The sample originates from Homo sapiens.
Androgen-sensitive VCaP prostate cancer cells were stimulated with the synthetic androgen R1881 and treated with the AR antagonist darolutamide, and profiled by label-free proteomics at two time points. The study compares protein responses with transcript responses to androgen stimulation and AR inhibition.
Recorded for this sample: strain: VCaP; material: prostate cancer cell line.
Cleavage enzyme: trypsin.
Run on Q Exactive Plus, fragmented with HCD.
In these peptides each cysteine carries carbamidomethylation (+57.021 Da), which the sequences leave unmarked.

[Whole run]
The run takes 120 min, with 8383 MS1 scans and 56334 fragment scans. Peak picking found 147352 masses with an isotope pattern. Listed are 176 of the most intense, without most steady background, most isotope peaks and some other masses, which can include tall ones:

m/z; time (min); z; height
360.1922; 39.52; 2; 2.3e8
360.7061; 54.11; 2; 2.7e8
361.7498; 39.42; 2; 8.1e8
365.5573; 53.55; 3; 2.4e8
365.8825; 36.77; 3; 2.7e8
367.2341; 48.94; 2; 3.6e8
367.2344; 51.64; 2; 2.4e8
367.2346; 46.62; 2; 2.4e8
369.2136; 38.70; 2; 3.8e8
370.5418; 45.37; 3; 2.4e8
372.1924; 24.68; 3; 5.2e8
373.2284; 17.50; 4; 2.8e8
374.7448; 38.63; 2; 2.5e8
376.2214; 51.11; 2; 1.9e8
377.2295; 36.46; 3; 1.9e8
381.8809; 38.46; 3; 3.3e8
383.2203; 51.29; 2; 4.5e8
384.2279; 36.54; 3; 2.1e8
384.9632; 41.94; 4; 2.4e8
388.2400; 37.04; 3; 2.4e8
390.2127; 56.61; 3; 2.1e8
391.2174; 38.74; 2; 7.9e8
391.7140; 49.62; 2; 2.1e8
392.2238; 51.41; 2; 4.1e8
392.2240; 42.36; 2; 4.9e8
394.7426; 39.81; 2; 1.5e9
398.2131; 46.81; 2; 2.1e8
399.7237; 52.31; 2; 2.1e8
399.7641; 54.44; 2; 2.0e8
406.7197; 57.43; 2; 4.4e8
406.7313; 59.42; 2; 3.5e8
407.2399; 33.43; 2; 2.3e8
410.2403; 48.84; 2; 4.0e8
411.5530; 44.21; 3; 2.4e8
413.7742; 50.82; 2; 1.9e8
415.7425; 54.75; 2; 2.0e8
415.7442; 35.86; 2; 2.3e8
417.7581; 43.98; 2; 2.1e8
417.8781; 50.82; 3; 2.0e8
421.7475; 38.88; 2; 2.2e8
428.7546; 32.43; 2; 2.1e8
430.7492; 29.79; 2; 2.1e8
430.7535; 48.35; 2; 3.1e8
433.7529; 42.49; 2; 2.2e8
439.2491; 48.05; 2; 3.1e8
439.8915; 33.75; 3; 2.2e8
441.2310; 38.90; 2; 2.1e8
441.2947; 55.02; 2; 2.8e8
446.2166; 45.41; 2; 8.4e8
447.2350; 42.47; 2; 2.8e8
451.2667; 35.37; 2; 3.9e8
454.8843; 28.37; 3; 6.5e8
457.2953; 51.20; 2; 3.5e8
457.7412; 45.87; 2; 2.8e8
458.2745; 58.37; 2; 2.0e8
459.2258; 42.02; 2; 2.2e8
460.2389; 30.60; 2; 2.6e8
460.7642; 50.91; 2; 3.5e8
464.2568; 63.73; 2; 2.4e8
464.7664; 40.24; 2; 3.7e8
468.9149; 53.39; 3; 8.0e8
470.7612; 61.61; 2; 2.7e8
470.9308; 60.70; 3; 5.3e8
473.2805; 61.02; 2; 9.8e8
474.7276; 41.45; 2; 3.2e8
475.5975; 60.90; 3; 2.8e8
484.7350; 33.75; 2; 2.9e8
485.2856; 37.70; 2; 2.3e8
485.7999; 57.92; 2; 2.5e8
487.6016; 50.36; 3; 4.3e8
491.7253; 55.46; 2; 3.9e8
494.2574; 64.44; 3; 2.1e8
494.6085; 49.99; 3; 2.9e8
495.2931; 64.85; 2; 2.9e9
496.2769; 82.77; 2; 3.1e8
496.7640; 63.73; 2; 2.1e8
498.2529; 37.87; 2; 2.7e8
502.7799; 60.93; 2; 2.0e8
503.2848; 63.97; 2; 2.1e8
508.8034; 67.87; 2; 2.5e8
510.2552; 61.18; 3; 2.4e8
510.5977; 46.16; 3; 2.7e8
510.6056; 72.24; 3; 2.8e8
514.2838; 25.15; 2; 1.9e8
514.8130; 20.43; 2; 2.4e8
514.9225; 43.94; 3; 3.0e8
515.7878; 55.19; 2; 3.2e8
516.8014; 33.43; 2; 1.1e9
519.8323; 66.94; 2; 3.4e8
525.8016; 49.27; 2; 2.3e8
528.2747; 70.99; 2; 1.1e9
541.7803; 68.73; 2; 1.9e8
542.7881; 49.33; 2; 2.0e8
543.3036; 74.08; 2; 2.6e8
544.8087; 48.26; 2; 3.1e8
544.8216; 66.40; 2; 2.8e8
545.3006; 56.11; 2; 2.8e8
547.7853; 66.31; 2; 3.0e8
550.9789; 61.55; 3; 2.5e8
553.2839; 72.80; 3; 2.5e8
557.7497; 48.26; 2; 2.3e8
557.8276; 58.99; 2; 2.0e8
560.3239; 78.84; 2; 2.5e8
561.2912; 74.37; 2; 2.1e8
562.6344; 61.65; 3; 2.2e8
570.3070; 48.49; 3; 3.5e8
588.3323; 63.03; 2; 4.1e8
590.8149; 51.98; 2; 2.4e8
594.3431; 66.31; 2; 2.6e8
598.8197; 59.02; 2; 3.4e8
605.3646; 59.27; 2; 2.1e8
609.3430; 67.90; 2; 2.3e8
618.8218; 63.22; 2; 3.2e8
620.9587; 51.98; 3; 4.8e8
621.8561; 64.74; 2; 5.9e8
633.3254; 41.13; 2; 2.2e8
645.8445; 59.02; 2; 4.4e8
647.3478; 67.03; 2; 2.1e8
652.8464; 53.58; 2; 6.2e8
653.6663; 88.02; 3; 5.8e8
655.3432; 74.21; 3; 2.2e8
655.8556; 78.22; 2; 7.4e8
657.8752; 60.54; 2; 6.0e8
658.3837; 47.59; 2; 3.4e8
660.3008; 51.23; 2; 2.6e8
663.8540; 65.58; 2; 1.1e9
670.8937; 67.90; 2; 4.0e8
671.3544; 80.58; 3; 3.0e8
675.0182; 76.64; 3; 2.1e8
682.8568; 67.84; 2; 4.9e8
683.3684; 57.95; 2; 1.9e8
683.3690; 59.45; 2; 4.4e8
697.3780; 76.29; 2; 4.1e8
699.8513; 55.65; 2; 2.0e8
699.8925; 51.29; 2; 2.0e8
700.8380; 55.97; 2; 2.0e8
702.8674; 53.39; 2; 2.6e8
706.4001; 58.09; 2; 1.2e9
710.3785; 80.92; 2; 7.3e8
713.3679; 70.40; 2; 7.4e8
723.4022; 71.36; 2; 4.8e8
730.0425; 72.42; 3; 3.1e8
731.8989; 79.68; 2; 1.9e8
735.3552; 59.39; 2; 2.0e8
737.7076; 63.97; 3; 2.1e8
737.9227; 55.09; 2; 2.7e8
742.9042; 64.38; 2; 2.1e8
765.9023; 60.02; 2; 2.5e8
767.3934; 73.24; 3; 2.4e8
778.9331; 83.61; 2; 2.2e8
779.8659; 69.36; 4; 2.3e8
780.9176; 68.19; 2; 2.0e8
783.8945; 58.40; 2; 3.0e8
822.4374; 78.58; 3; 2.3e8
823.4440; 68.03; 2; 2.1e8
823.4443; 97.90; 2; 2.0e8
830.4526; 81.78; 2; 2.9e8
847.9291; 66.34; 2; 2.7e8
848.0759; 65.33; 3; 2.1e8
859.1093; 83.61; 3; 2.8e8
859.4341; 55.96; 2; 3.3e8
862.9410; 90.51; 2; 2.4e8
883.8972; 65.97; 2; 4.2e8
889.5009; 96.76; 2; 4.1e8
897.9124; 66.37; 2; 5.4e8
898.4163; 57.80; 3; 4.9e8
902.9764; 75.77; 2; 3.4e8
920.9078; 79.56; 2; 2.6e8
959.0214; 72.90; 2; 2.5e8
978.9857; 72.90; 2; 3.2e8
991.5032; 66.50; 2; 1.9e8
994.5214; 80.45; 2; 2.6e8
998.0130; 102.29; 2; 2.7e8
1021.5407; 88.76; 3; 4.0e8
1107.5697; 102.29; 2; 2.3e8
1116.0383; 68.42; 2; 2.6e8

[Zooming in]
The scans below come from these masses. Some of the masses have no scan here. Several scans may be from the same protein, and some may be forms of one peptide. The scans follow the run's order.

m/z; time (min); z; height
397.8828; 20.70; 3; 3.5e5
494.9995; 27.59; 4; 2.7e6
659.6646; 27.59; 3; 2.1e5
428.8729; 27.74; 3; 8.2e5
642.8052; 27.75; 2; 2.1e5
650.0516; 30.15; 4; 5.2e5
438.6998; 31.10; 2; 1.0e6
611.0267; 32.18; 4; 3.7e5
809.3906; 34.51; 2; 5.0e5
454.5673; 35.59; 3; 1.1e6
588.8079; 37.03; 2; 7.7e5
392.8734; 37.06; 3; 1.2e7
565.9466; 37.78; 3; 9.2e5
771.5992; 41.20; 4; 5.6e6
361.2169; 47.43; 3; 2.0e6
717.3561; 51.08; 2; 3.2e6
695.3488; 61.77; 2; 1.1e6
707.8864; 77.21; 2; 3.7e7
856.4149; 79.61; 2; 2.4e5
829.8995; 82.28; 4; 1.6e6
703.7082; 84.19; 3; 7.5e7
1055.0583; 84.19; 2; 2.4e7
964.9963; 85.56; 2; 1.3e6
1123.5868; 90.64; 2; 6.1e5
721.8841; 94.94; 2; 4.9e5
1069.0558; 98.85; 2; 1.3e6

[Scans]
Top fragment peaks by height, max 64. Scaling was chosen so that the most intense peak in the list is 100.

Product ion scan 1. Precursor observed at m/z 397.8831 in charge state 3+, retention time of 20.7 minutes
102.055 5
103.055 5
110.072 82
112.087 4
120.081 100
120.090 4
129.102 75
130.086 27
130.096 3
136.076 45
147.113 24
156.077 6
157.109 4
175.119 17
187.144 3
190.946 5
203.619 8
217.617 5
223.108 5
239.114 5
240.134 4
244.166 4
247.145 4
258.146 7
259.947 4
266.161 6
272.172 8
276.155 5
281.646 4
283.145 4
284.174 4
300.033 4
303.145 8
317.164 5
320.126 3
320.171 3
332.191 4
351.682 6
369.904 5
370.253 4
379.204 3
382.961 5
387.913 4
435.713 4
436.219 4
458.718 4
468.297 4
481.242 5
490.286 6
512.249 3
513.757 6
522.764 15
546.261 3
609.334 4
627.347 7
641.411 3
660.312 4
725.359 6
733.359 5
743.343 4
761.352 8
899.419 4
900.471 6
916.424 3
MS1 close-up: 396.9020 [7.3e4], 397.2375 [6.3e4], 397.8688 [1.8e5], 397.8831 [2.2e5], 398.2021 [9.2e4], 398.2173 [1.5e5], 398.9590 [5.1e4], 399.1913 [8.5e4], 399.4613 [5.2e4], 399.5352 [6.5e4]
Matched peaks: 147.113: y(1) +K | 276.155: y(2) +E | 490.286: y(4) +TI | 627.347: y(5) +H | 900.471: y(8) +SSV | 351.682: b(6)++ | 129.102: y(1)-H2O | 130.086: y(1)-NH3 | 258.146: y(2)-H2O | 609.334: y(5)-H2O | 481.242: int. HTIE | 102.055: immonium E | 110.072: immonium H | 136.076: immonium Y
Hits: {"KYSSVHTIEK": "secure, 99%"}
Protein: B-cell receptor-associated protein 29 (BCAP29, Q9UHQ4)

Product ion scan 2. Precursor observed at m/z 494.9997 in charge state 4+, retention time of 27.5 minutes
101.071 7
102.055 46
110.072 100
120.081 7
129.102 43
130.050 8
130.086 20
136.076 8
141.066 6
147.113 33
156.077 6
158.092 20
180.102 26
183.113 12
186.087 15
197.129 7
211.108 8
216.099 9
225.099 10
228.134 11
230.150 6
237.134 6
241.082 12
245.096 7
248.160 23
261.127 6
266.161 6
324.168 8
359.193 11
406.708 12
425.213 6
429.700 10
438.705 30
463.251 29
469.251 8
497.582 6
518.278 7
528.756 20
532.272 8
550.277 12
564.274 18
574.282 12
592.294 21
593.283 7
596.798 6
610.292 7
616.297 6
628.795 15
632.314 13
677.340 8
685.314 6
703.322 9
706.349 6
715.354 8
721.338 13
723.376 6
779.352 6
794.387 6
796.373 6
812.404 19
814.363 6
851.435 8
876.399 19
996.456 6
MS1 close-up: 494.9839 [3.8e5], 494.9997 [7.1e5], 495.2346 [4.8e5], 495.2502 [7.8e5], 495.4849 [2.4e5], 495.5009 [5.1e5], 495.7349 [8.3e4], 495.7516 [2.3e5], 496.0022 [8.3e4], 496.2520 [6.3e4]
Matched peaks: 147.113: y(1) +K | 469.251: y(5) | 632.314: y(6) +Y | 779.352: y(7) +M[+15.9949] | 876.399: y(8) +P | 438.705: y(8)++ | 677.340: y(12)++ | 497.582: y(13)+++ +H | 228.134: b(2) +IN | 723.376: b(7) | 129.102: y(1)-H2O | 130.086: y(1)-NH3 | 266.161: y(2)-H2O | 324.168: y(3)-NH3 | 715.354: y(7)-CH4SO | 812.404: y(8)-CH4SO | 406.708: y(8)-CH4SO++ | 211.108: b(2)-NH3 | 706.349: b(7)-NH3 | 186.087: int. GAG | 425.213: int. TSHV | 101.071: immonium Q | 110.072: immonium H | 136.076: immonium Y
Hits: {"INATSHVIQHPM[+15.9949]YGAGHK": "secure, 99%"}
Protein: Dual E2 ubiquitin-conjugating enzyme/E3 ubiquitin-protein ligase BIRC6 (BIRC6, Q9NR09)

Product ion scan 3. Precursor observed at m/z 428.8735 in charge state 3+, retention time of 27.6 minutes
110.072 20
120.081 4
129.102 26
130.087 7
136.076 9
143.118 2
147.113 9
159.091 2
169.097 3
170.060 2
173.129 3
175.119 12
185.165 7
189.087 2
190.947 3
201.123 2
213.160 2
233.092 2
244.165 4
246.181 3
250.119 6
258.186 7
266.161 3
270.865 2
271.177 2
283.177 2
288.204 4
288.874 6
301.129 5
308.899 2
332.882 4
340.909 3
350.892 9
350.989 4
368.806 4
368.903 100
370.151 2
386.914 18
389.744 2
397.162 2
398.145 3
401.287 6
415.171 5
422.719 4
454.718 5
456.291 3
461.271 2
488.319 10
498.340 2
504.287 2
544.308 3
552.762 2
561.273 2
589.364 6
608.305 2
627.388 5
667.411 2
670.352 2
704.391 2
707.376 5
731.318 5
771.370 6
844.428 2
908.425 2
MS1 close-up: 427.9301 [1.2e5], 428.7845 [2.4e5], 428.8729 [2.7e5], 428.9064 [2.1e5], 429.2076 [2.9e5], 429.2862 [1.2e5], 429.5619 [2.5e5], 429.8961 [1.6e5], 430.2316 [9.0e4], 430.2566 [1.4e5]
Matched peaks: 147.113: y(1) +K | 246.181: y(2) +V | 461.271: y(4) +SQ | 608.305: y(5) +M[+15.9949] | 771.370: y(6) +Y | 908.425: y(7) +H | 454.718: y(7)++ | 129.102: y(1)-H2O | 130.087: y(1)-NH3 | 544.308: y(5)-CH4SO | 707.376: y(6)-CH4SO | 844.428: y(7)-CH4SO | 422.719: y(7)-CH4SO++ | 110.072: immonium H | 136.076: immonium Y
Hits: {"VNYHYM[+15.9949]SQVK": "secure, 99%"}
Protein: Dual E2 ubiquitin-conjugating enzyme/E3 ubiquitin-protein ligase BIRC6 (BIRC6, Q9NR09)
Probably co-isolated: HKSETDTSLIR (3+), giving 175.119: y(1) | 266.161: b(2) | 288.204: y(2) | 401.287: y(3) | 488.319: y(4) | 589.364: y(5) | 704.391: y(6)

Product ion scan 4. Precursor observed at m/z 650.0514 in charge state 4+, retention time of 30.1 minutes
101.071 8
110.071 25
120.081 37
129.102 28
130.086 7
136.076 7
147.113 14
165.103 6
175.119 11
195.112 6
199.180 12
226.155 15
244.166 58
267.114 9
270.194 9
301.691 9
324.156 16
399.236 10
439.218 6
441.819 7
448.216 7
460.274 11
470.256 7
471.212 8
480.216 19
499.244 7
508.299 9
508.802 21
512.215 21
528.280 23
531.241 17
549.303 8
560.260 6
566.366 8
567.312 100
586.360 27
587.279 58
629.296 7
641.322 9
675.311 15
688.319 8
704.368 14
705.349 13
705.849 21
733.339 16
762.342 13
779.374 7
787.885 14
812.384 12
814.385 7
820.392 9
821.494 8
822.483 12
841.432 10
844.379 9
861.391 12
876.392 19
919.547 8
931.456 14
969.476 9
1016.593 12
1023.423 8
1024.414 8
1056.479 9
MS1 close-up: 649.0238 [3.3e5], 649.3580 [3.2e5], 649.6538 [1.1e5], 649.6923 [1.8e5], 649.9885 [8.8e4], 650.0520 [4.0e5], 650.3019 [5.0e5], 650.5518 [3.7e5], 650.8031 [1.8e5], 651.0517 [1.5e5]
Matched peaks: 147.113: y(1) +K | 244.166: y(2) +P | 470.256: y(4) +PE | 567.312: y(5) +P | 704.368: y(6) +H | 841.432: y(7) +H | 969.476: y(8) +Q | 787.885: y(14)++ | 861.391: y(15)++ +M[+15.9949] | 270.194: b(2) +RL | 399.236: b(3) +E | 528.280: b(4) +E | 675.311: b(5) +M[+15.9949] | 762.342: b(6) +S | 876.392: b(7) +N | 1023.423: b(8) +M[+15.9949] | 512.215: b(8)++ | 129.102: y(1)-H2O | 130.086: y(1)-NH3 | 226.155: y(2)-H2O | 549.303: y(5)-H2O | 641.322: y(12)-H2O++ | 705.349: y(13)-H2O++ | 705.849: y(13)-NH3++ | 779.374: y(14)-NH3++ | 812.384: b(7)-CH4SO | 195.112: int. PP | 324.156: int. PPE | 101.071: immonium Q | 110.071: immonium H | 120.081: immonium F
Hits: {"RLEEM[+15.9949]SNM[+15.9949]FQSSGVQHHPPEPK": "secure, 99%"}
Protein: StAR-related lipid transfer protein 7, mitochondrial (STARD7, Q9NQZ5)

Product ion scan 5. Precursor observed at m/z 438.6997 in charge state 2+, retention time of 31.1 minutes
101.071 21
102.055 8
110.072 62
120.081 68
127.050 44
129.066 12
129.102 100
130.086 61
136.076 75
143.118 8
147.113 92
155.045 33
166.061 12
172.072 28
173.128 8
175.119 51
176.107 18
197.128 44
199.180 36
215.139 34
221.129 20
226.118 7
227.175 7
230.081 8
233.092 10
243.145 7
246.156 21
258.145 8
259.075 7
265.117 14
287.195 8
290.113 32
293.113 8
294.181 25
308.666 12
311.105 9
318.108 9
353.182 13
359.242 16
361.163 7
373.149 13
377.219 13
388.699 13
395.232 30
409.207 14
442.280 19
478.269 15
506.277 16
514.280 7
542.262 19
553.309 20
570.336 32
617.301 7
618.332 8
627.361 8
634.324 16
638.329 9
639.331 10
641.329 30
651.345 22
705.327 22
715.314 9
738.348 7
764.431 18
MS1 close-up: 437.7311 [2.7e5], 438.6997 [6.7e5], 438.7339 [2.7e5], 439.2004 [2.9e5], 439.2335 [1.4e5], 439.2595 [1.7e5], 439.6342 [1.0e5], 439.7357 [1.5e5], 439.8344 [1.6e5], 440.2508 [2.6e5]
Matched peaks: 147.113: y(1) +K | 294.181: y(2) +F | 395.232: y(3) +T | 542.262: y(4) +M[+15.9949] | 705.327: y(5) +Y | 172.072: b(2) +GN | 129.102: y(1)-H2O | 130.086: y(1)-NH3 | 377.219: y(3)-H2O | 478.269: y(4)-CH4SO | 641.329: y(5)-CH4SO | 155.045: b(2)-NH3 | 318.108: b(3)-NH3 | 120.081: immonium F | 136.076: immonium Y
Hits: {"GNYM[+15.9949]TFK": "secure, 99%"}
Protein: ATP-binding cassette sub-family F member 1 (ABCF1, Q8NE71)

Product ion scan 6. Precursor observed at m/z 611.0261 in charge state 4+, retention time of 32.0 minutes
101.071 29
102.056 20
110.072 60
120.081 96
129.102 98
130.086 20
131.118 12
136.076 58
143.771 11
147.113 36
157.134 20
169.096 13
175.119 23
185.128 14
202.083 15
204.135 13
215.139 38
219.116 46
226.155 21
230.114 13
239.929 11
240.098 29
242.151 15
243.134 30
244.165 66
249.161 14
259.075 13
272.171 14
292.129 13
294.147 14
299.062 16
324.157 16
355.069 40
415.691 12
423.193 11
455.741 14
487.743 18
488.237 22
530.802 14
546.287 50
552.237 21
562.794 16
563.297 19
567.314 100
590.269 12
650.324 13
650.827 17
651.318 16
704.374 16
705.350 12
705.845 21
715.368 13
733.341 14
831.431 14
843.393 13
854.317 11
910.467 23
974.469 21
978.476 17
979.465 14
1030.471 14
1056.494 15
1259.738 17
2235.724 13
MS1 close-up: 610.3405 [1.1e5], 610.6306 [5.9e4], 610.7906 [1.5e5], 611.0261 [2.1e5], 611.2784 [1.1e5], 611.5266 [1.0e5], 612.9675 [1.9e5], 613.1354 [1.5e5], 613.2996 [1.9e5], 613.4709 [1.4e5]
Compared with scan 4, this peptide measures about 156.10 Da lighter. The peaks in common include scan 4's y(1), y(2), y(5) and y(6). Moved by the same mass: that scan's b(3) to 243.134 (b(2) here).
Matched peaks: 147.113: y(1) +K | 244.165: y(2) +P | 567.314: y(5) +PPE | 704.374: y(6) +H | 563.297: y(10)++ | 650.324: y(12)++ +SS | 243.134: b(2) +LE | 129.102: y(1)-H2O | 130.086: y(1)-NH3 | 226.155: y(2)-H2O | 705.350: y(13)-H2O++ | 705.845: y(13)-NH3++ | 215.139: a(2) | 324.157: int. PPE | 101.071: immonium Q | 102.056: immonium E | 110.072: immonium H | 120.081: immonium F | 650.827: y(12)++ 13C
Hits: {"LEEM[+15.9949]SNM[+15.9949]FQSSGVQHHPPEPK": "probable, 90%"}
Protein: StAR-related lipid transfer protein 7, mitochondrial (STARD7, Q9NQZ5)

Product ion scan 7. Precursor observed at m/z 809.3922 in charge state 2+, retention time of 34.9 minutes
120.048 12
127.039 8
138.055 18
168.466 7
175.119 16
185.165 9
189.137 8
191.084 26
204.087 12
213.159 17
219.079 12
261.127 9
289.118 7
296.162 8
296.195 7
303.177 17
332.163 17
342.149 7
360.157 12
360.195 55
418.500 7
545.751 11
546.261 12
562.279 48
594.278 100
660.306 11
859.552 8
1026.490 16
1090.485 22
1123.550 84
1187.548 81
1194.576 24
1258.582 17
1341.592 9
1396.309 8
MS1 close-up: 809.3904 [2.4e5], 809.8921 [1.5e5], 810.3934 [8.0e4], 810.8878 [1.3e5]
Matched peaks: 175.119: y(1) +R | 303.177: y(2) +Q | 546.261: y(4) +NE | 660.306: y(5) +N | 545.751: y(9)++ | 1187.548: y(10) +P | 594.278: y(10)++ | 1258.582: y(11) +A | 213.159: b(2) +VL | 360.195: b(3) +M[+15.9949] | 1026.490: y(9)-CH4SO | 1123.550: y(10)-CH4SO | 562.279: y(10)-CH4SO++ | 296.195: b(3)-CH4SO | 185.165: a(2) | 191.084: int. M[+15.9949]A-CO | 219.079: int. M[+15.9949]A | 261.127: int. LM[+15.9949] | 332.163: int. LM[+15.9949]A
Hits: {"VLM[+15.9949]APPSM[+15.9949]VNNEQR": "secure, 99%"}
Protein: Exportin-4 (XPO4, Q9C0E2)

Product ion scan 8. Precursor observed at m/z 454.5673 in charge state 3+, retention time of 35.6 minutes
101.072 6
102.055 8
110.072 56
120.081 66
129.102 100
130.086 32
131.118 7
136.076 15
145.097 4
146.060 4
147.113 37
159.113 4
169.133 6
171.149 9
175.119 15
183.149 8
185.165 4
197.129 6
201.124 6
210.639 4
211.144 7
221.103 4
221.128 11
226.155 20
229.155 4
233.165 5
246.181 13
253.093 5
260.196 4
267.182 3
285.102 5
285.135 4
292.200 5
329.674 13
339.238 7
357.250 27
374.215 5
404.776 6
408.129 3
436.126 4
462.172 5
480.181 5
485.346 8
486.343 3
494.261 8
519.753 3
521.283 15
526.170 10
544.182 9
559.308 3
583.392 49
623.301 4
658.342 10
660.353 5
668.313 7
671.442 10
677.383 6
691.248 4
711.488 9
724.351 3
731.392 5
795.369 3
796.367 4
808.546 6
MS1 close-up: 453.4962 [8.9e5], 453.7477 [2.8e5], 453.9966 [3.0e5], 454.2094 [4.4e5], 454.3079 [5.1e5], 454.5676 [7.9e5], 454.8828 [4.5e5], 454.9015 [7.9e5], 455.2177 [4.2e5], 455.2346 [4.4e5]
Matched peaks: 147.113: y(1) +K | 260.196: y(2) +L | 357.250: y(3) +P | 485.346: y(4) +K | 671.442: y(6) +SV | 285.102: b(2) +HM[+15.9949] | 544.182: b(5) +DGS | 691.248: b(6) +F | 129.102: y(1)-H2O | 130.086: y(1)-NH3 | 339.238: y(3)-H2O | 221.103: b(2)-CH4SO | 480.181: b(5)-CH4SO | 526.170: b(5)-H2O | 110.072: immonium H | 120.081: immonium F
Hits: {"HM[+15.9949]DGSFSVKPLK": "secure, 99%"}
Protein: E3 ubiquitin-protein ligase MGRN1 (MGRN1, O60291)

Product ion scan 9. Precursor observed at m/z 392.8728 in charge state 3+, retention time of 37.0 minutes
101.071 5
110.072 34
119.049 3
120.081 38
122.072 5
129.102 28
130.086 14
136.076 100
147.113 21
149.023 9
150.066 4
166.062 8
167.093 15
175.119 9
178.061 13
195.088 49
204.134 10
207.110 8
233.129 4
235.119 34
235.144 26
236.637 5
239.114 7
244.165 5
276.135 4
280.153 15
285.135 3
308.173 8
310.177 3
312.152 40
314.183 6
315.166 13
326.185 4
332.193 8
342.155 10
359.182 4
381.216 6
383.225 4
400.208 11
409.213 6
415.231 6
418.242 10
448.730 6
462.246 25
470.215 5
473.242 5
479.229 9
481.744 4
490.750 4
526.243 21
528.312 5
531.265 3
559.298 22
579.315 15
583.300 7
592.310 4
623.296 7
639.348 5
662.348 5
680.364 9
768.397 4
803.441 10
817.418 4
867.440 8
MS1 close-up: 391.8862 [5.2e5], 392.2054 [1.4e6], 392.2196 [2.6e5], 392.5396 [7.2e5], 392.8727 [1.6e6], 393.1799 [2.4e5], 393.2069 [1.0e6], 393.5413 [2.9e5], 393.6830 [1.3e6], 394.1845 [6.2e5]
Matched peaks: 147.113: y(1) +K | 381.216: y(3) +SF | 579.315: y(5) +PT | 680.364: y(6) +T | 817.418: y(7) +H | 409.213: y(7)++ | 129.102: y(1)-H2O | 130.086: y(1)-NH3 | 662.348: y(6)-H2O | 400.208: y(7)-H2O++ | 448.730: y(8)-H2O++ | 235.144: a(2) | 332.193: a(3) | 110.072: immonium H | 120.081: immonium F | 136.076: immonium Y
Hits: {"VYPHTPTSFK": "secure, 99%"}
Protein: Leukemia inhibitory factor receptor (LIFR, P42702)

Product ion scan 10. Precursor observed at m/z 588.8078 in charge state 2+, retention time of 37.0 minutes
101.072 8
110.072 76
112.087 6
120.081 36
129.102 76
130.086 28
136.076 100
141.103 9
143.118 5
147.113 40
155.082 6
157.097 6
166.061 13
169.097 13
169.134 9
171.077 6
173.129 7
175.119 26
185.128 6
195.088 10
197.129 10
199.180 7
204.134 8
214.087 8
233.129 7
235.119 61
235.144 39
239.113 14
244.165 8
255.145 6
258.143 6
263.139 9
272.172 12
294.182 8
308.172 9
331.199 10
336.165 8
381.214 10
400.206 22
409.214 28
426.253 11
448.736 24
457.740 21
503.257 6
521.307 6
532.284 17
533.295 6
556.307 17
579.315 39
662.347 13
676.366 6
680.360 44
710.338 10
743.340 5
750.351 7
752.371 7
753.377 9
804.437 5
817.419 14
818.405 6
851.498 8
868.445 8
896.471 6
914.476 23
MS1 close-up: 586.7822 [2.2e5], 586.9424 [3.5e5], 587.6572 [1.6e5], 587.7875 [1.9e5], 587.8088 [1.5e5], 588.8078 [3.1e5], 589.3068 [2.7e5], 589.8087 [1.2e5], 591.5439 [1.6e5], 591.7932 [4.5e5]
Same neutral mass as scan 9, in a different charge state and at about the same time. Shared peaks include scan 9's y(1), y(3), y(5), y(6), y(7) and y(7)++.
Matched peaks: 147.113: y(1) +K | 294.182: y(2) +F | 381.214: y(3) +S | 579.315: y(5) +PT | 680.360: y(6) +T | 817.419: y(7) +H | 409.214: y(7)++ | 914.476: y(8) +P | 457.740: y(8)++ | 263.139: b(2) +VY | 129.102: y(1)-H2O | 130.086: y(1)-NH3 | 662.347: y(6)-H2O | 400.206: y(7)-H2O++ | 896.471: y(8)-H2O | 448.736: y(8)-H2O++ | 235.144: a(2) | 235.119: int. PH | 239.113: int. HT | 336.165: int. PHT | 110.072: immonium H | 120.081: immonium F | 136.076: immonium Y
Hits: {"VYPHTPTSFK": "secure, 99%"}
Protein: Leukemia inhibitory factor receptor (LIFR, P42702)

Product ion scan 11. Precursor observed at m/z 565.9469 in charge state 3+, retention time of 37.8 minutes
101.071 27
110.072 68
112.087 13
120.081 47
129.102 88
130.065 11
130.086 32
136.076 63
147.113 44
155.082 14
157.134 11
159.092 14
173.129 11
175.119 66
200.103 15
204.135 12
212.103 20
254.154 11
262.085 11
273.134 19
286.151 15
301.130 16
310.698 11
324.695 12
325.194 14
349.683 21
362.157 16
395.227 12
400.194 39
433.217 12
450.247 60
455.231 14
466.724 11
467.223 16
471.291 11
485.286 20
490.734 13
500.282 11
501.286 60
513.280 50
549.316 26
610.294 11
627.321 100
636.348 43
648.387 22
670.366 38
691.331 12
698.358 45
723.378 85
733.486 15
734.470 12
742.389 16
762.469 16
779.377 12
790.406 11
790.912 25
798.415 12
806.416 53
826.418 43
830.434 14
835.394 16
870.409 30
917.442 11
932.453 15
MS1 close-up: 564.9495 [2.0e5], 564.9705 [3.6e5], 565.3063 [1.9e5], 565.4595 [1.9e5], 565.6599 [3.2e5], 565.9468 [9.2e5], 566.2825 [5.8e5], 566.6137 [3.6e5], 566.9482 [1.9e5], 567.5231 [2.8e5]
Matched peaks: 175.119: y(1) +R | 450.247: y(3) +FQ | 549.316: y(4) +V | 636.348: y(5) +S | 723.378: y(6) +S | 870.409: y(7) +M[+15.9949] | 286.151: b(2) +RE | 400.194: b(3) +N | 513.280: b(4) +L | 627.321: b(5) +N | 698.358: b(6) +A | 349.683: b(6)++ | 826.418: b(7) +Q | 433.217: y(3)-NH3 | 806.416: y(7)-CH4SO | 490.734: y(8)-H2O++ | 610.294: b(5)-NH3 | 485.286: a(4) | 670.366: a(6) | 200.103: int. AQ | 101.071: immonium Q | 112.087: immonium R-NH3 | 120.081: immonium F
Hits: {"RENLNAQM[+15.9949]SSVFQR": "secure, 99%"}
Protein: Exportin-4 (XPO4, Q9C0E2)

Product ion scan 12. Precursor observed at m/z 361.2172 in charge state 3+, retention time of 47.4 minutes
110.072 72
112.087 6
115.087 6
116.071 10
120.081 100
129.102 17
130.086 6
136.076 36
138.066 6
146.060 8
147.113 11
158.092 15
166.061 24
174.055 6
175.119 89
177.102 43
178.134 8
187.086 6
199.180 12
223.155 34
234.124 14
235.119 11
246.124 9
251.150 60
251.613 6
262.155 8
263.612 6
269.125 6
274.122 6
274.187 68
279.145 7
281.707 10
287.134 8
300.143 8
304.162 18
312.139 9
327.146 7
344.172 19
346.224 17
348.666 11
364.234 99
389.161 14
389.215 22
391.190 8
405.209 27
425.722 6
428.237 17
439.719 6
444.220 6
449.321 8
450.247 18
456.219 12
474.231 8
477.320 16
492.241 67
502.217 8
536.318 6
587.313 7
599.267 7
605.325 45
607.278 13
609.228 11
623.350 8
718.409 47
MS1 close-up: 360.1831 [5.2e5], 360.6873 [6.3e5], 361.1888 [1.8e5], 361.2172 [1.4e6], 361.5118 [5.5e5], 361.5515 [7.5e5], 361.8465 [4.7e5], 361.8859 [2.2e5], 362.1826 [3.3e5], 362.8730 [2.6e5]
Matched peaks: 175.119: y(1) +R | 304.162: y(2) +E | 405.209: y(3) +T | 492.241: y(4) +S | 605.325: y(5) +L | 718.409: y(6) +I | 428.237: y(7)++ +H | 364.234: b(3) +LIH | 477.320: b(4) +I | 158.092: y(1)-NH3 | 287.134: y(2)-NH3 | 474.231: y(4)-H2O | 587.313: y(5)-H2O | 346.224: b(3)-H2O | 199.180: a(2) | 449.321: a(4) | 223.155: int. IH-CO | 251.150: int. IH | 110.072: immonium H | 112.087: immonium R-NH3
Hits: {"LIHILSTER": "secure, 99%"}
Protein: Dual E2 ubiquitin-conjugating enzyme/E3 ubiquitin-protein ligase BIRC6 (BIRC6, Q9NR09)

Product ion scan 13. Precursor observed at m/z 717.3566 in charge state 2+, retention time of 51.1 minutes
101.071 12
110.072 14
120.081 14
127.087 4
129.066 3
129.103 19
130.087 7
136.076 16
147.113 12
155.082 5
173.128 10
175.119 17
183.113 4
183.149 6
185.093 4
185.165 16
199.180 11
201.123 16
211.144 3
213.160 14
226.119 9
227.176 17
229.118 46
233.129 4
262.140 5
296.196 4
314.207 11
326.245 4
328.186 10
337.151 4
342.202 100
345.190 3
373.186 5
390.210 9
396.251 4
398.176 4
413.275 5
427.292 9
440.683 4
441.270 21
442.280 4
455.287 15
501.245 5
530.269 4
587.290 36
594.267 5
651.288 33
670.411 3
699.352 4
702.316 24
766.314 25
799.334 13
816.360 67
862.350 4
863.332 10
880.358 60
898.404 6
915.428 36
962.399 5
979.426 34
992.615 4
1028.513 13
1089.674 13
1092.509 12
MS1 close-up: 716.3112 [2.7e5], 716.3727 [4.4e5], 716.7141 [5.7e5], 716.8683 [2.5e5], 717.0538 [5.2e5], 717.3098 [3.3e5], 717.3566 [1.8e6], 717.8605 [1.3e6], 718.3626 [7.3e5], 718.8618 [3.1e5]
Matched peaks: 175.119: y(1) +R | 390.210: y(3) +SQ | 594.267: y(5) +GM[+15.9949] | 651.288: y(6) +G | 766.314: y(7) +N[+0.9840] | 880.358: y(8) +N | 440.683: y(8)++ | 979.426: y(9) +V | 1092.509: y(10) +L | 229.118: b(2) +ID | 342.202: b(3) +I | 455.287: b(4) +L | 373.186: y(3)-NH3 | 530.269: y(5)-CH4SO | 587.290: y(6)-CH4SO | 702.316: y(7)-CH4SO | 816.360: y(8)-CH4SO | 862.350: y(8)-H2O | 863.332: y(8)-NH3 | 915.428: y(9)-CH4SO | 962.399: y(9)-NH3 | 1028.513: y(10)-CH4SO | 201.123: a(2) | 314.207: a(3) | 427.292: a(4) | 185.165: int. LV-CO | 199.180: int. IL-CO | 213.160: int. LV | 227.176: int. IL | 326.245: int. ILV | 441.270: int. DILV | 101.071: immonium Q
Hits: {"IDILVNN[+0.9840]GGM[+15.9949]SQR": "secure, 99%"}
Protein: Dehydrogenase/reductase SDR family member 7 (DHRS7, Q9Y394)

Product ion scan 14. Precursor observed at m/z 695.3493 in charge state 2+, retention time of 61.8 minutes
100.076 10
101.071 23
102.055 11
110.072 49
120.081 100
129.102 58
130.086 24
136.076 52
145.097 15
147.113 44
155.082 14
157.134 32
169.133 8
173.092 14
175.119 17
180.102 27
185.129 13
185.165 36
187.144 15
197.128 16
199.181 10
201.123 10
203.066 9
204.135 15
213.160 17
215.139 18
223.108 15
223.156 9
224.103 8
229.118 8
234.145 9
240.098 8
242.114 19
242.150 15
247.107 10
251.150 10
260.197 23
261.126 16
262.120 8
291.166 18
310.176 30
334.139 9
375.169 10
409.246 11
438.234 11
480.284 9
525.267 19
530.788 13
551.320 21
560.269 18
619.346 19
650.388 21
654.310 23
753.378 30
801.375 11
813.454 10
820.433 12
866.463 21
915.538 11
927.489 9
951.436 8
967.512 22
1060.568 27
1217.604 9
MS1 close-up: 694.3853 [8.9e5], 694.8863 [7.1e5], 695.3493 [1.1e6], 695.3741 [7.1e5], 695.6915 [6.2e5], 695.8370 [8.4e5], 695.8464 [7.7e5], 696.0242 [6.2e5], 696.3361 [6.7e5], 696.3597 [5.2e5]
Matched peaks: 147.113: y(1) +K | 204.135: y(2) +G | 291.166: y(3) +S | 438.234: y(4) +F | 525.267: y(5) +S | 654.310: y(6) +E | 753.378: y(7) +V | 866.463: y(8) +L | 967.512: y(9) +T | 1217.604: y(11) +SY | 173.092: b(2) +AT | 129.102: y(1)-H2O | 130.086: y(1)-NH3 | 155.082: b(2)-H2O | 242.114: b(3)-H2O | 145.097: a(2) | 102.055: immonium E | 120.081: immonium F | 136.076: immonium Y
Hits: {"ATSYTLVESFSGK": "secure, 99%"}
Protein: Leukemia inhibitory factor receptor (LIFR, P42702)

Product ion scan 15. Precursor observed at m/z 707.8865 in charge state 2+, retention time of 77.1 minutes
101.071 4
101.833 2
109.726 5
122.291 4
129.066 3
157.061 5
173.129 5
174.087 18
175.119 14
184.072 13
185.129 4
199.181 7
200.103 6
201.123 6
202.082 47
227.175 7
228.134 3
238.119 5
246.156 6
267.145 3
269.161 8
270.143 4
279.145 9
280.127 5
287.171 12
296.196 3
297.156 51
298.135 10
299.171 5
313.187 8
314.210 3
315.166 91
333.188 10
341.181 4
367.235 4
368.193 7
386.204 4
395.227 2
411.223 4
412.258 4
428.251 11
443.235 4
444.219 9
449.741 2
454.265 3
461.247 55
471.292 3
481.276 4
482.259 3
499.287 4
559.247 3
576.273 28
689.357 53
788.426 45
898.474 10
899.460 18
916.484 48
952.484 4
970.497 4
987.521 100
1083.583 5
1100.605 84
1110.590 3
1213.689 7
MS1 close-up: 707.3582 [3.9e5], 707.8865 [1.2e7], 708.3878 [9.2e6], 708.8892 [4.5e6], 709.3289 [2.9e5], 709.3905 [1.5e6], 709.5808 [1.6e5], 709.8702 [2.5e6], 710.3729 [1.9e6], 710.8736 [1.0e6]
Matched peaks: 175.119: y(1) +R | 246.156: y(2) +A | 333.188: y(3) +S | 461.247: y(4) +Q | 576.273: y(5) +D | 689.357: y(6) +L | 788.426: y(7) +V | 916.484: y(8) +Q | 987.521: y(9) +A | 1100.605: y(10) +L | 1213.689: y(11) +I | 202.082: b(2) +NS | 315.166: b(3) +I | 428.251: b(4) +L | 499.287: b(5) +A | 443.235: y(4)-H2O | 444.219: y(4)-NH3 | 559.247: y(5)-NH3 | 386.204: y(7)-NH3++ | 898.474: y(8)-H2O | 899.460: y(8)-NH3 | 449.741: y(8)-H2O++ | 970.497: y(9)-NH3 | 1083.583: y(10)-NH3 | 184.072: b(2)-H2O | 297.156: b(3)-H2O | 411.223: b(4)-NH3 | 481.276: b(5)-H2O | 482.259: b(5)-NH3 | 174.087: a(2) | 287.171: a(3) | 471.292: a(5) | 173.129: int. SI-CO | 185.129: int. LA | 199.181: int. IL-CO | 200.103: int. AQ | 201.123: int. SI | 227.175: int. IL | 228.134: int. QV | 299.171: int. AQV | 313.187: int. LAQ | 412.258: int. LAQV | 101.071: immonium Q
Hits: {"NSILAQVLDQSAR": "secure, 99%"}
Protein: Programmed cell death protein 5 (PDCD5, O14737)

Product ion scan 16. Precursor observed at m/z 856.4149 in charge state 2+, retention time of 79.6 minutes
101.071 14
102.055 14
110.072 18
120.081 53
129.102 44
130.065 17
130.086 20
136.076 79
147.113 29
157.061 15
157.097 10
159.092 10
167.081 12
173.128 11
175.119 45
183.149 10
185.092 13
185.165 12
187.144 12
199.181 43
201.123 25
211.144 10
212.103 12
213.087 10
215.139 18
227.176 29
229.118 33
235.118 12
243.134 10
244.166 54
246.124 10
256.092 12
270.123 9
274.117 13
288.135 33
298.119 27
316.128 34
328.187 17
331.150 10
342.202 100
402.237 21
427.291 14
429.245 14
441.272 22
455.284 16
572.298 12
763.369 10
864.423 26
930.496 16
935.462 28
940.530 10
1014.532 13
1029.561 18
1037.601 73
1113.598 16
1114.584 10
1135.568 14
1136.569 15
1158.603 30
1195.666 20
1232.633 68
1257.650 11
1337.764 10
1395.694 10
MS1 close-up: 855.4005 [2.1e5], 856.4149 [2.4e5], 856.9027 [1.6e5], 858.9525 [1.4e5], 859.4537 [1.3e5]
Matched peaks: none made
Hits: none found

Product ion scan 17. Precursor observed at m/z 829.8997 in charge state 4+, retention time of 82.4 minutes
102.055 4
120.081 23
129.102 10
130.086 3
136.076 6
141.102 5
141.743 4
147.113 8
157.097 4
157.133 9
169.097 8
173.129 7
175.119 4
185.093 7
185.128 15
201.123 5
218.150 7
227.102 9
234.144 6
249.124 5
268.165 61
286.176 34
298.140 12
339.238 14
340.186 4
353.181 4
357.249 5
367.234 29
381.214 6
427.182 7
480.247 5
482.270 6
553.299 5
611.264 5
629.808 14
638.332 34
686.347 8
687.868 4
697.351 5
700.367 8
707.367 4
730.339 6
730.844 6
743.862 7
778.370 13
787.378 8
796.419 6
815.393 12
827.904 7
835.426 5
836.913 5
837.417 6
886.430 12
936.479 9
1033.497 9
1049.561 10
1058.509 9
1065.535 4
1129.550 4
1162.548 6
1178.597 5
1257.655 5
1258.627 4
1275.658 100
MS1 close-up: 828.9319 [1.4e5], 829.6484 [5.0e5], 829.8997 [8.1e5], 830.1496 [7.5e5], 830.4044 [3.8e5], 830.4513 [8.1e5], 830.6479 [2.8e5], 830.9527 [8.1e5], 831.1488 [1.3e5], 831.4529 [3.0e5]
Matched peaks: 147.113: y(1) +K | 234.144: y(2) +S | 381.214: y(3) +F | 553.299: y(5) +AT | 700.367: y(6) +F | 815.393: y(7) +D | 886.430: y(8) +A | 1033.497: y(9) +F | 1162.548: y(10) +E | 730.339: y(13)++ +PAE | 339.238: b(3) +KPL | 629.808: b(11)++ | 686.347: b(12)++ +L | 743.862: b(13)++ +D | 787.378: b(14)++ +S | 836.913: b(15)++ +V | 129.102: y(1)-H2O | 130.086: y(1)-NH3 | 835.426: b(8)-NH3 | 778.370: b(14)-H2O++ | 827.904: b(15)-H2O++ | 298.140: int. PAE | 353.181: int. PSPA | 427.182: int. PAEE | 611.264: int. PSPAEE | 102.055: immonium E | 120.081: immonium F | 136.076: immonium Y | 730.844: y(13)++ 13C | 837.417: b(15)++ 13C
Hits: {"KPLSTHSTEYNLDSVPSPAEEFADFATFSK picked at isotope +1": "secure, 99%"}
Protein: Aftiphilin (AFTPH, Q6ULP2)

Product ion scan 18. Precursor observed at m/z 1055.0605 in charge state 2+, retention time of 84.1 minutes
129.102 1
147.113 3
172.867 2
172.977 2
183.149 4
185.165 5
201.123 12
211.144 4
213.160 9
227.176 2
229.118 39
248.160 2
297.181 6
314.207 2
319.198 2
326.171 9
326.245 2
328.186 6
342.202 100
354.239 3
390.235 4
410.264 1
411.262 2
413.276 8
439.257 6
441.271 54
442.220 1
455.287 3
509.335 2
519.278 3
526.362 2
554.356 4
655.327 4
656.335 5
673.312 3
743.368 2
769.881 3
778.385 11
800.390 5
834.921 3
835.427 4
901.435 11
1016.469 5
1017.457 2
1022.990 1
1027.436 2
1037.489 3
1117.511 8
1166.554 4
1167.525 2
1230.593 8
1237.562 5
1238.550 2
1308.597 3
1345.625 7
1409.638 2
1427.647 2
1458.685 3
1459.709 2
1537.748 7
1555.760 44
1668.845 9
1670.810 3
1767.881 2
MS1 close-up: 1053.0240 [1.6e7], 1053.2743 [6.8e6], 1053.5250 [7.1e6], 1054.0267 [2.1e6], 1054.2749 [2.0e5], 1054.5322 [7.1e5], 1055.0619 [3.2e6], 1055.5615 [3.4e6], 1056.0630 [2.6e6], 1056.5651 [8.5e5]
Matched peaks: 147.113: y(1) +K | 248.160: y(2) +T | 319.198: y(3) +A | 390.235: y(4) +A | 519.278: y(5) +E | 656.335: y(6) +H | 743.368: y(7) +S | 800.390: y(8) +G | 901.435: y(9) +T | 1016.469: y(10) +D | 1117.511: y(11) +T | 1230.593: y(12) +L | 1345.625: y(13) +D | 673.312: y(13)++ | 1555.760: y(15) +PL | 778.385: y(15)++ | 1668.845: y(16) +L | 834.921: y(16)++ | 229.118: b(2) +DI | 342.202: b(3) +L | 441.271: b(4) +V | 554.356: b(5) +L | 129.102: y(1)-H2O | 1537.748: y(15)-H2O | 201.123: a(2) | 314.207: a(3) | 413.276: a(4) | 526.362: a(5) | 183.149: int. LP-CO | 185.165: int. LV-CO | 211.144: int. LP | 213.160: int. LV | 227.176: int. IL | 326.171: int. PLD | 326.245: int. ILV | 439.257: int. LPLD | 655.327: int. PLDLTD | 835.427: y(16)++ 13C
Hits: {"DILVLPLDLTDTGSHEAATK": "secure, 99%"}
Protein: Dehydrogenase/reductase SDR family member 7 (DHRS7, Q9Y394)

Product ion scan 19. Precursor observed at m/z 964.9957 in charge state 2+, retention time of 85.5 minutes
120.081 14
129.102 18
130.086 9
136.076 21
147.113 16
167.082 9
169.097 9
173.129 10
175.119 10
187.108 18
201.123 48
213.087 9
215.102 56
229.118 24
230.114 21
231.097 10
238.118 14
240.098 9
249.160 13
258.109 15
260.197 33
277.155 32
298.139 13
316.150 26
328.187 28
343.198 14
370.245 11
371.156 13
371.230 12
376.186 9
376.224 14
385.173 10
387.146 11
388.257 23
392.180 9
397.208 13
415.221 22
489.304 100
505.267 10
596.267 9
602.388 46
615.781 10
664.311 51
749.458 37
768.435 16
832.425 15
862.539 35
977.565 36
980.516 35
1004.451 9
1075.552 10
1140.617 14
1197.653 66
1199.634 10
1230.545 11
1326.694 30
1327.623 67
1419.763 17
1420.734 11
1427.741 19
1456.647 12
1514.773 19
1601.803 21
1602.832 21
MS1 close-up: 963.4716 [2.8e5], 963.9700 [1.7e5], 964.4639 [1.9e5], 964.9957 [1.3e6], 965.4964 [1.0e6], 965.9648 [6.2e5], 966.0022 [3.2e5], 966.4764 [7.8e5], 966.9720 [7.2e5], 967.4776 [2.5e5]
Matched peaks: 147.113: y(1) +K | 260.197: y(2) +L | 388.257: y(3) +Q | 489.304: y(4) +T | 602.388: y(5) +I | 749.458: y(6) +F | 862.539: y(7) +L | 977.565: y(8) +D | 1197.653: y(10) +GY | 1326.694: y(11) +E | 1427.741: y(12) +T | 1514.773: y(13) +S | 1601.803: y(14) +S | 215.102: b(2) +VD | 328.187: b(3) +I | 415.221: b(4) +S | 129.102: y(1)-H2O | 130.086: y(1)-NH3 | 370.245: y(3)-H2O | 371.230: y(3)-NH3 | 397.208: b(4)-H2O | 187.108: a(2) | 173.129: int. IS-CO | 201.123: int. IS | 213.087: int. TE-H2O | 229.118: int. DI | 230.114: int. TQ | 231.097: int. TE | 298.139: int. DIS-H2O | 316.150: int. DIS | 343.198: int. ITQ | 376.186: int. DLF | 392.180: int. YDL | 120.081: immonium F | 136.076: immonium Y
Hits: {"VDISSTEGYDLFITQLK": "secure, 99%"}
Protein: Dual E2 ubiquitin-conjugating enzyme/E3 ubiquitin-protein ligase BIRC6 (BIRC6, Q9NR09)

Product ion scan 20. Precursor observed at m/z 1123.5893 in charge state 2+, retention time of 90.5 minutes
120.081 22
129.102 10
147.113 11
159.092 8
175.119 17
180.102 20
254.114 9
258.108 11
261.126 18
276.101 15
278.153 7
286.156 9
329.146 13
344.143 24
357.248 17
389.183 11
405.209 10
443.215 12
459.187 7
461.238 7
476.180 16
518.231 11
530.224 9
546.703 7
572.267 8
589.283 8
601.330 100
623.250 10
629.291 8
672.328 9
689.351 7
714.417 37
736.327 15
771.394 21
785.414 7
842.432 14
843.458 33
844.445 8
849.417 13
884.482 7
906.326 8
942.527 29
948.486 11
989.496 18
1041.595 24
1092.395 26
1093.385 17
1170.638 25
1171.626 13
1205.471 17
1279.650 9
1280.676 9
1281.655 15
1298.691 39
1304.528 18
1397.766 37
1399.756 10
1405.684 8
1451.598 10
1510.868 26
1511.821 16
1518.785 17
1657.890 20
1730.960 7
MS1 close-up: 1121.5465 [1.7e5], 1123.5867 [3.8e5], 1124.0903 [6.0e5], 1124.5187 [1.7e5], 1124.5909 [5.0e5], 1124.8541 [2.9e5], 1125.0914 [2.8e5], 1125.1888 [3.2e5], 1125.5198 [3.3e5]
Matched peaks: 175.119: y(1) +R | 405.209: y(3) +TE | 601.330: y(5) +PV | 714.417: y(6) +L | 843.458: y(7) +E | 942.527: y(8) +V | 1041.595: y(9) +V | 1170.638: y(10) +E | 1298.691: y(11) +Q | 1397.766: y(12) +V | 261.126: b(2) +IM[+15.9949] | 389.183: b(3) +Q | 518.231: b(4) +E | 736.327: b(6) +AF | 849.417: b(7) +L | 948.486: b(8) +V | 1280.676: y(11)-H2O | 1281.655: y(11)-NH3 | 785.414: b(7)-CH4SO | 884.482: b(8)-CH4SO | 258.108: int. QE | 276.101: int. M[+15.9949]Q | 329.146: int. QEA | 461.238: int. EAFL | 476.180: int. M[+15.9949]QEA | 120.081: immonium F
Hits: {"IM[+15.9949]QEAFLVQEVVELPVTER": "secure, 99%"}
Protein: TBC1 domain family member 10A (TBC1D10A, Q9BXI6)

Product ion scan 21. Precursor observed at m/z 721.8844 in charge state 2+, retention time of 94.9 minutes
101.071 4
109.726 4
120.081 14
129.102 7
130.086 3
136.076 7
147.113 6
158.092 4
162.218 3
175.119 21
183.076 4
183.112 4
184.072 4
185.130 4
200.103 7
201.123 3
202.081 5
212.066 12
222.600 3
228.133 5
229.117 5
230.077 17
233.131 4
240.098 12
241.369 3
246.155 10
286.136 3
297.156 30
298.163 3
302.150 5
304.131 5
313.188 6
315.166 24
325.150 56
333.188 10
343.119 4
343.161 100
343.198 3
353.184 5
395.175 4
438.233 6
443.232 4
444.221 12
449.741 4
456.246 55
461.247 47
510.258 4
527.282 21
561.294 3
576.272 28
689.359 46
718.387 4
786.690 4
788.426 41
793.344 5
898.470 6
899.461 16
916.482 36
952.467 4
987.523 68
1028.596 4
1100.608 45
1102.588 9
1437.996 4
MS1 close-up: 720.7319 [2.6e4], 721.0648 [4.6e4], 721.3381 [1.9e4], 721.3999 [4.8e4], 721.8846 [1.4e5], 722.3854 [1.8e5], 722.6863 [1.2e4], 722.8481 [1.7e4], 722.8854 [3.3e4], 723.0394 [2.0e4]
Compared with scan 15, this peptide measures about 28.00 Da heavier. Recurring here: that scan's y(3), y(4), y(5), y(6), y(7), y(8), y(9) and y(10). Moved by the same mass: that scan's b(2) to 230.077, b(3) to 343.161, b(4) to 456.246, b(5) to 527.282.
Matched peaks: 175.119: y(1) +R | 246.155: y(2) +A | 333.188: y(3) +S | 461.247: y(4) +Q | 576.272: y(5) +D | 689.359: y(6) +L | 788.426: y(7) +V | 916.482: y(8) +Q | 987.523: y(9) +A | 1100.608: y(10) +L | 230.077: b(2) +[+27.9949]-NS | 343.161: b(3) +I | 456.246: b(4) +L | 527.282: b(5) +A | 158.092: y(1)-NH3 | 443.232: y(4)-H2O | 444.221: y(4)-NH3 | 898.470: y(8)-H2O | 899.461: y(8)-NH3 | 449.741: y(8)-H2O++ | 212.066: b(2)-H2O | 325.150: b(3)-H2O | 438.233: b(4)-H2O | 510.258: b(5)-NH3 | 202.081: a(2) | 315.166: a(3) | 183.112: int. SI-H2O | 185.130: int. LA | 200.103: int. AQ | 201.123: int. SI | 228.133: int. QV | 229.117: int. LD | 313.188: int. LAQ | 101.071: immonium Q
Hits: {"[+27.9949]-NSILAQVLDQSAR": "favoured, 80%", "NS[+27.9949]ILAQVLDQSAR": "outside chance, 10%"}
The site of the modification is ambiguous.
Protein: Programmed cell death protein 5 (PDCD5, O14737)

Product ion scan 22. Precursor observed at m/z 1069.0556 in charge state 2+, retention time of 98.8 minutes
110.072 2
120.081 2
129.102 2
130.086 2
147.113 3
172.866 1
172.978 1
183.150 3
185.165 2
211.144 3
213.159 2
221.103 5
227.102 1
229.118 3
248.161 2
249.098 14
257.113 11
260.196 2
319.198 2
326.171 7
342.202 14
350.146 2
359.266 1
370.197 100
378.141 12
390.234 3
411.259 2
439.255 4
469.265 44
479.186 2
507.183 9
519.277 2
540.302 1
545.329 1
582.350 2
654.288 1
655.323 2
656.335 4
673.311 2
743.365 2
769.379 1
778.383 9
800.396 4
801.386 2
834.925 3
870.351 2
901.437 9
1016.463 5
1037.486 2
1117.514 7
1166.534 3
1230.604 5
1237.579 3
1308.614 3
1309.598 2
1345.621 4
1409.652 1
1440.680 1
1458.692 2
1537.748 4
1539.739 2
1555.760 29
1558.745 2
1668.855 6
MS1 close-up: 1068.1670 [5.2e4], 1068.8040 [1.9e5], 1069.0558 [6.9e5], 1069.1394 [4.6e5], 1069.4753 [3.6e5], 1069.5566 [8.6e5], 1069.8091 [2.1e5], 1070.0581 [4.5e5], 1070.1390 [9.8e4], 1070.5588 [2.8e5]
Compared with scan 18, the neutral mass is about 27.99 Da heavier. Recurring here: scan 18's y(11), y(12), y(13), y(13)++, y(15), y(15)++, y(16) and y(16)++. Moved by the same mass: that scan's b(2) to 257.113, b(3) to 370.197, b(4) to 469.265, b(5) to 582.350.
Matched peaks: 147.113: y(1) +K | 248.161: y(2) +T | 319.198: y(3) +A | 390.234: y(4) +A | 519.277: y(5) +E | 656.335: y(6) +H | 743.365: y(7) +S | 800.396: y(8) +G | 901.437: y(9) +T | 1016.463: y(10) +D | 1117.514: y(11) +T | 1230.604: y(12) +L | 1345.621: y(13) +D | 673.311: y(13)++ | 1555.760: y(15) +PL | 778.383: y(15)++ | 1668.855: y(16) +L | 834.925: y(16)++ | 257.113: b(2) +[+27.9949]-DI | 370.197: b(3) +L | 469.265: b(4) +V | 582.350: b(5) +L | 129.102: y(1)-H2O | 130.086: y(1)-NH3 | 1537.748: y(15)-H2O | 769.379: y(15)-H2O++ | 229.118: a(2) | 342.202: a(3) | 183.150: int. LP-CO | 185.165: int. LV-CO | 211.144: int. LP | 213.159: int. LV | 326.171: int. PLD | 439.255: int. LPLD | 540.302: int. PLDLT | 110.072: immonium H
Hits: {"[+27.9949]-DILVLPLDLTDTGSHEAATK": "probable, 90%"}
Protein: Dehydrogenase/reductase SDR family member 7 (DHRS7, Q9Y394)

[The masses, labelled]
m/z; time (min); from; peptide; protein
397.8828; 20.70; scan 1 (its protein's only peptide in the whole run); KYSSVHTIEK; BCAP29 (rests on one peptide)
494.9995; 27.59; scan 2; INATSHVIQHPM[+15.9949]YGAGHK; BIRC6
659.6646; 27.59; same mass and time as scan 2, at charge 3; INATSHVIQHPM[+15.9949]YGAGHK; BIRC6
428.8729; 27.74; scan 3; VNYHYM[+15.9949]SQVK; BIRC6
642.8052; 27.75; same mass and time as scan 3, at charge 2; VNYHYM[+15.9949]SQVK; BIRC6
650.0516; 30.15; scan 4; RLEEM[+15.9949]SNM[+15.9949]FQSSGVQHHPPEPK; STARD7
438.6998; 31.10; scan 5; GNYM[+15.9949]TFK; ABCF1
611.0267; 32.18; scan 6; LEEM[+15.9949]SNM[+15.9949]FQSSGVQHHPPEPK; STARD7
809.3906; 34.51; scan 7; VLM[+15.9949]APPSM[+15.9949]VNNEQR; XPO4
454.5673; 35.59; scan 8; HM[+15.9949]DGSFSVKPLK; MGRN1
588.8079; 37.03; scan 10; VYPHTPTSFK; LIFR
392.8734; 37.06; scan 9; VYPHTPTSFK; LIFR
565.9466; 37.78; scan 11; RENLNAQM[+15.9949]SSVFQR; XPO4
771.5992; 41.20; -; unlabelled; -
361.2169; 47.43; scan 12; LIHILSTER; BIRC6
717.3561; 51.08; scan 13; IDILVNN[+0.9840]GGM[+15.9949]SQR; DHRS7
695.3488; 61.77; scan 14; ATSYTLVESFSGK; LIFR
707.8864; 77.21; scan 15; NSILAQVLDQSAR; PDCD5
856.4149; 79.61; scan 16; unlabelled; -
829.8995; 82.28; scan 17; KPLSTHSTEYNLDSVPSPAEEFADFATFSK picked at isotope +1; AFTPH
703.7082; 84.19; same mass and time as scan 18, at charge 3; DILVLPLDLTDTGSHEAATK; DHRS7
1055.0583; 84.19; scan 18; DILVLPLDLTDTGSHEAATK; DHRS7
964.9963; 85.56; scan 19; VDISSTEGYDLFITQLK; BIRC6
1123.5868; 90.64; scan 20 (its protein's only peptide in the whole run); IM[+15.9949]QEAFLVQEVVELPVTER; TBC1D10A (rests on one peptide)
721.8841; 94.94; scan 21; [+27.9949]-NSILAQVLDQSAR (site uncertain); PDCD5
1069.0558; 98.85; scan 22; [+27.9949]-DILVLPLDLTDTGSHEAATK; DHRS7

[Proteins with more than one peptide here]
- Scans 2, 3, 12 and 19: 4 peptides of Dual E2 ubiquitin-conjugating enzyme/E3 ubiquitin-protein ligase BIRC6 (BIRC6, Q9NR09). These scans cover residues 181-197, 2815-2823, 3837-3854 and 4555-4564 of its 4857 residues.
- Scans 4 and 6: 2 peptides of StAR-related lipid transfer protein 7, mitochondrial (STARD7, Q9NQZ5). These scans cover residues 104-125 of its 370 residues.
- Scans 7 and 11: 2 peptides of Exportin-4 (XPO4, Q9C0E2). These scans cover residues 21-34 and 212-225 of its 1151 residues.
- Scans 9, 10 and 14: 2 peptides of Leukemia inhibitory factor receptor (LIFR, P42702). These scans cover residues 366-378 and 431-440 of its 1097 residues.
- Scans 13, 18 and 22: 2 peptides of Dehydrogenase/reductase SDR family member 7 (DHRS7, Q9Y394). These scans cover residues 104-123 and 132-144 of its 339 residues.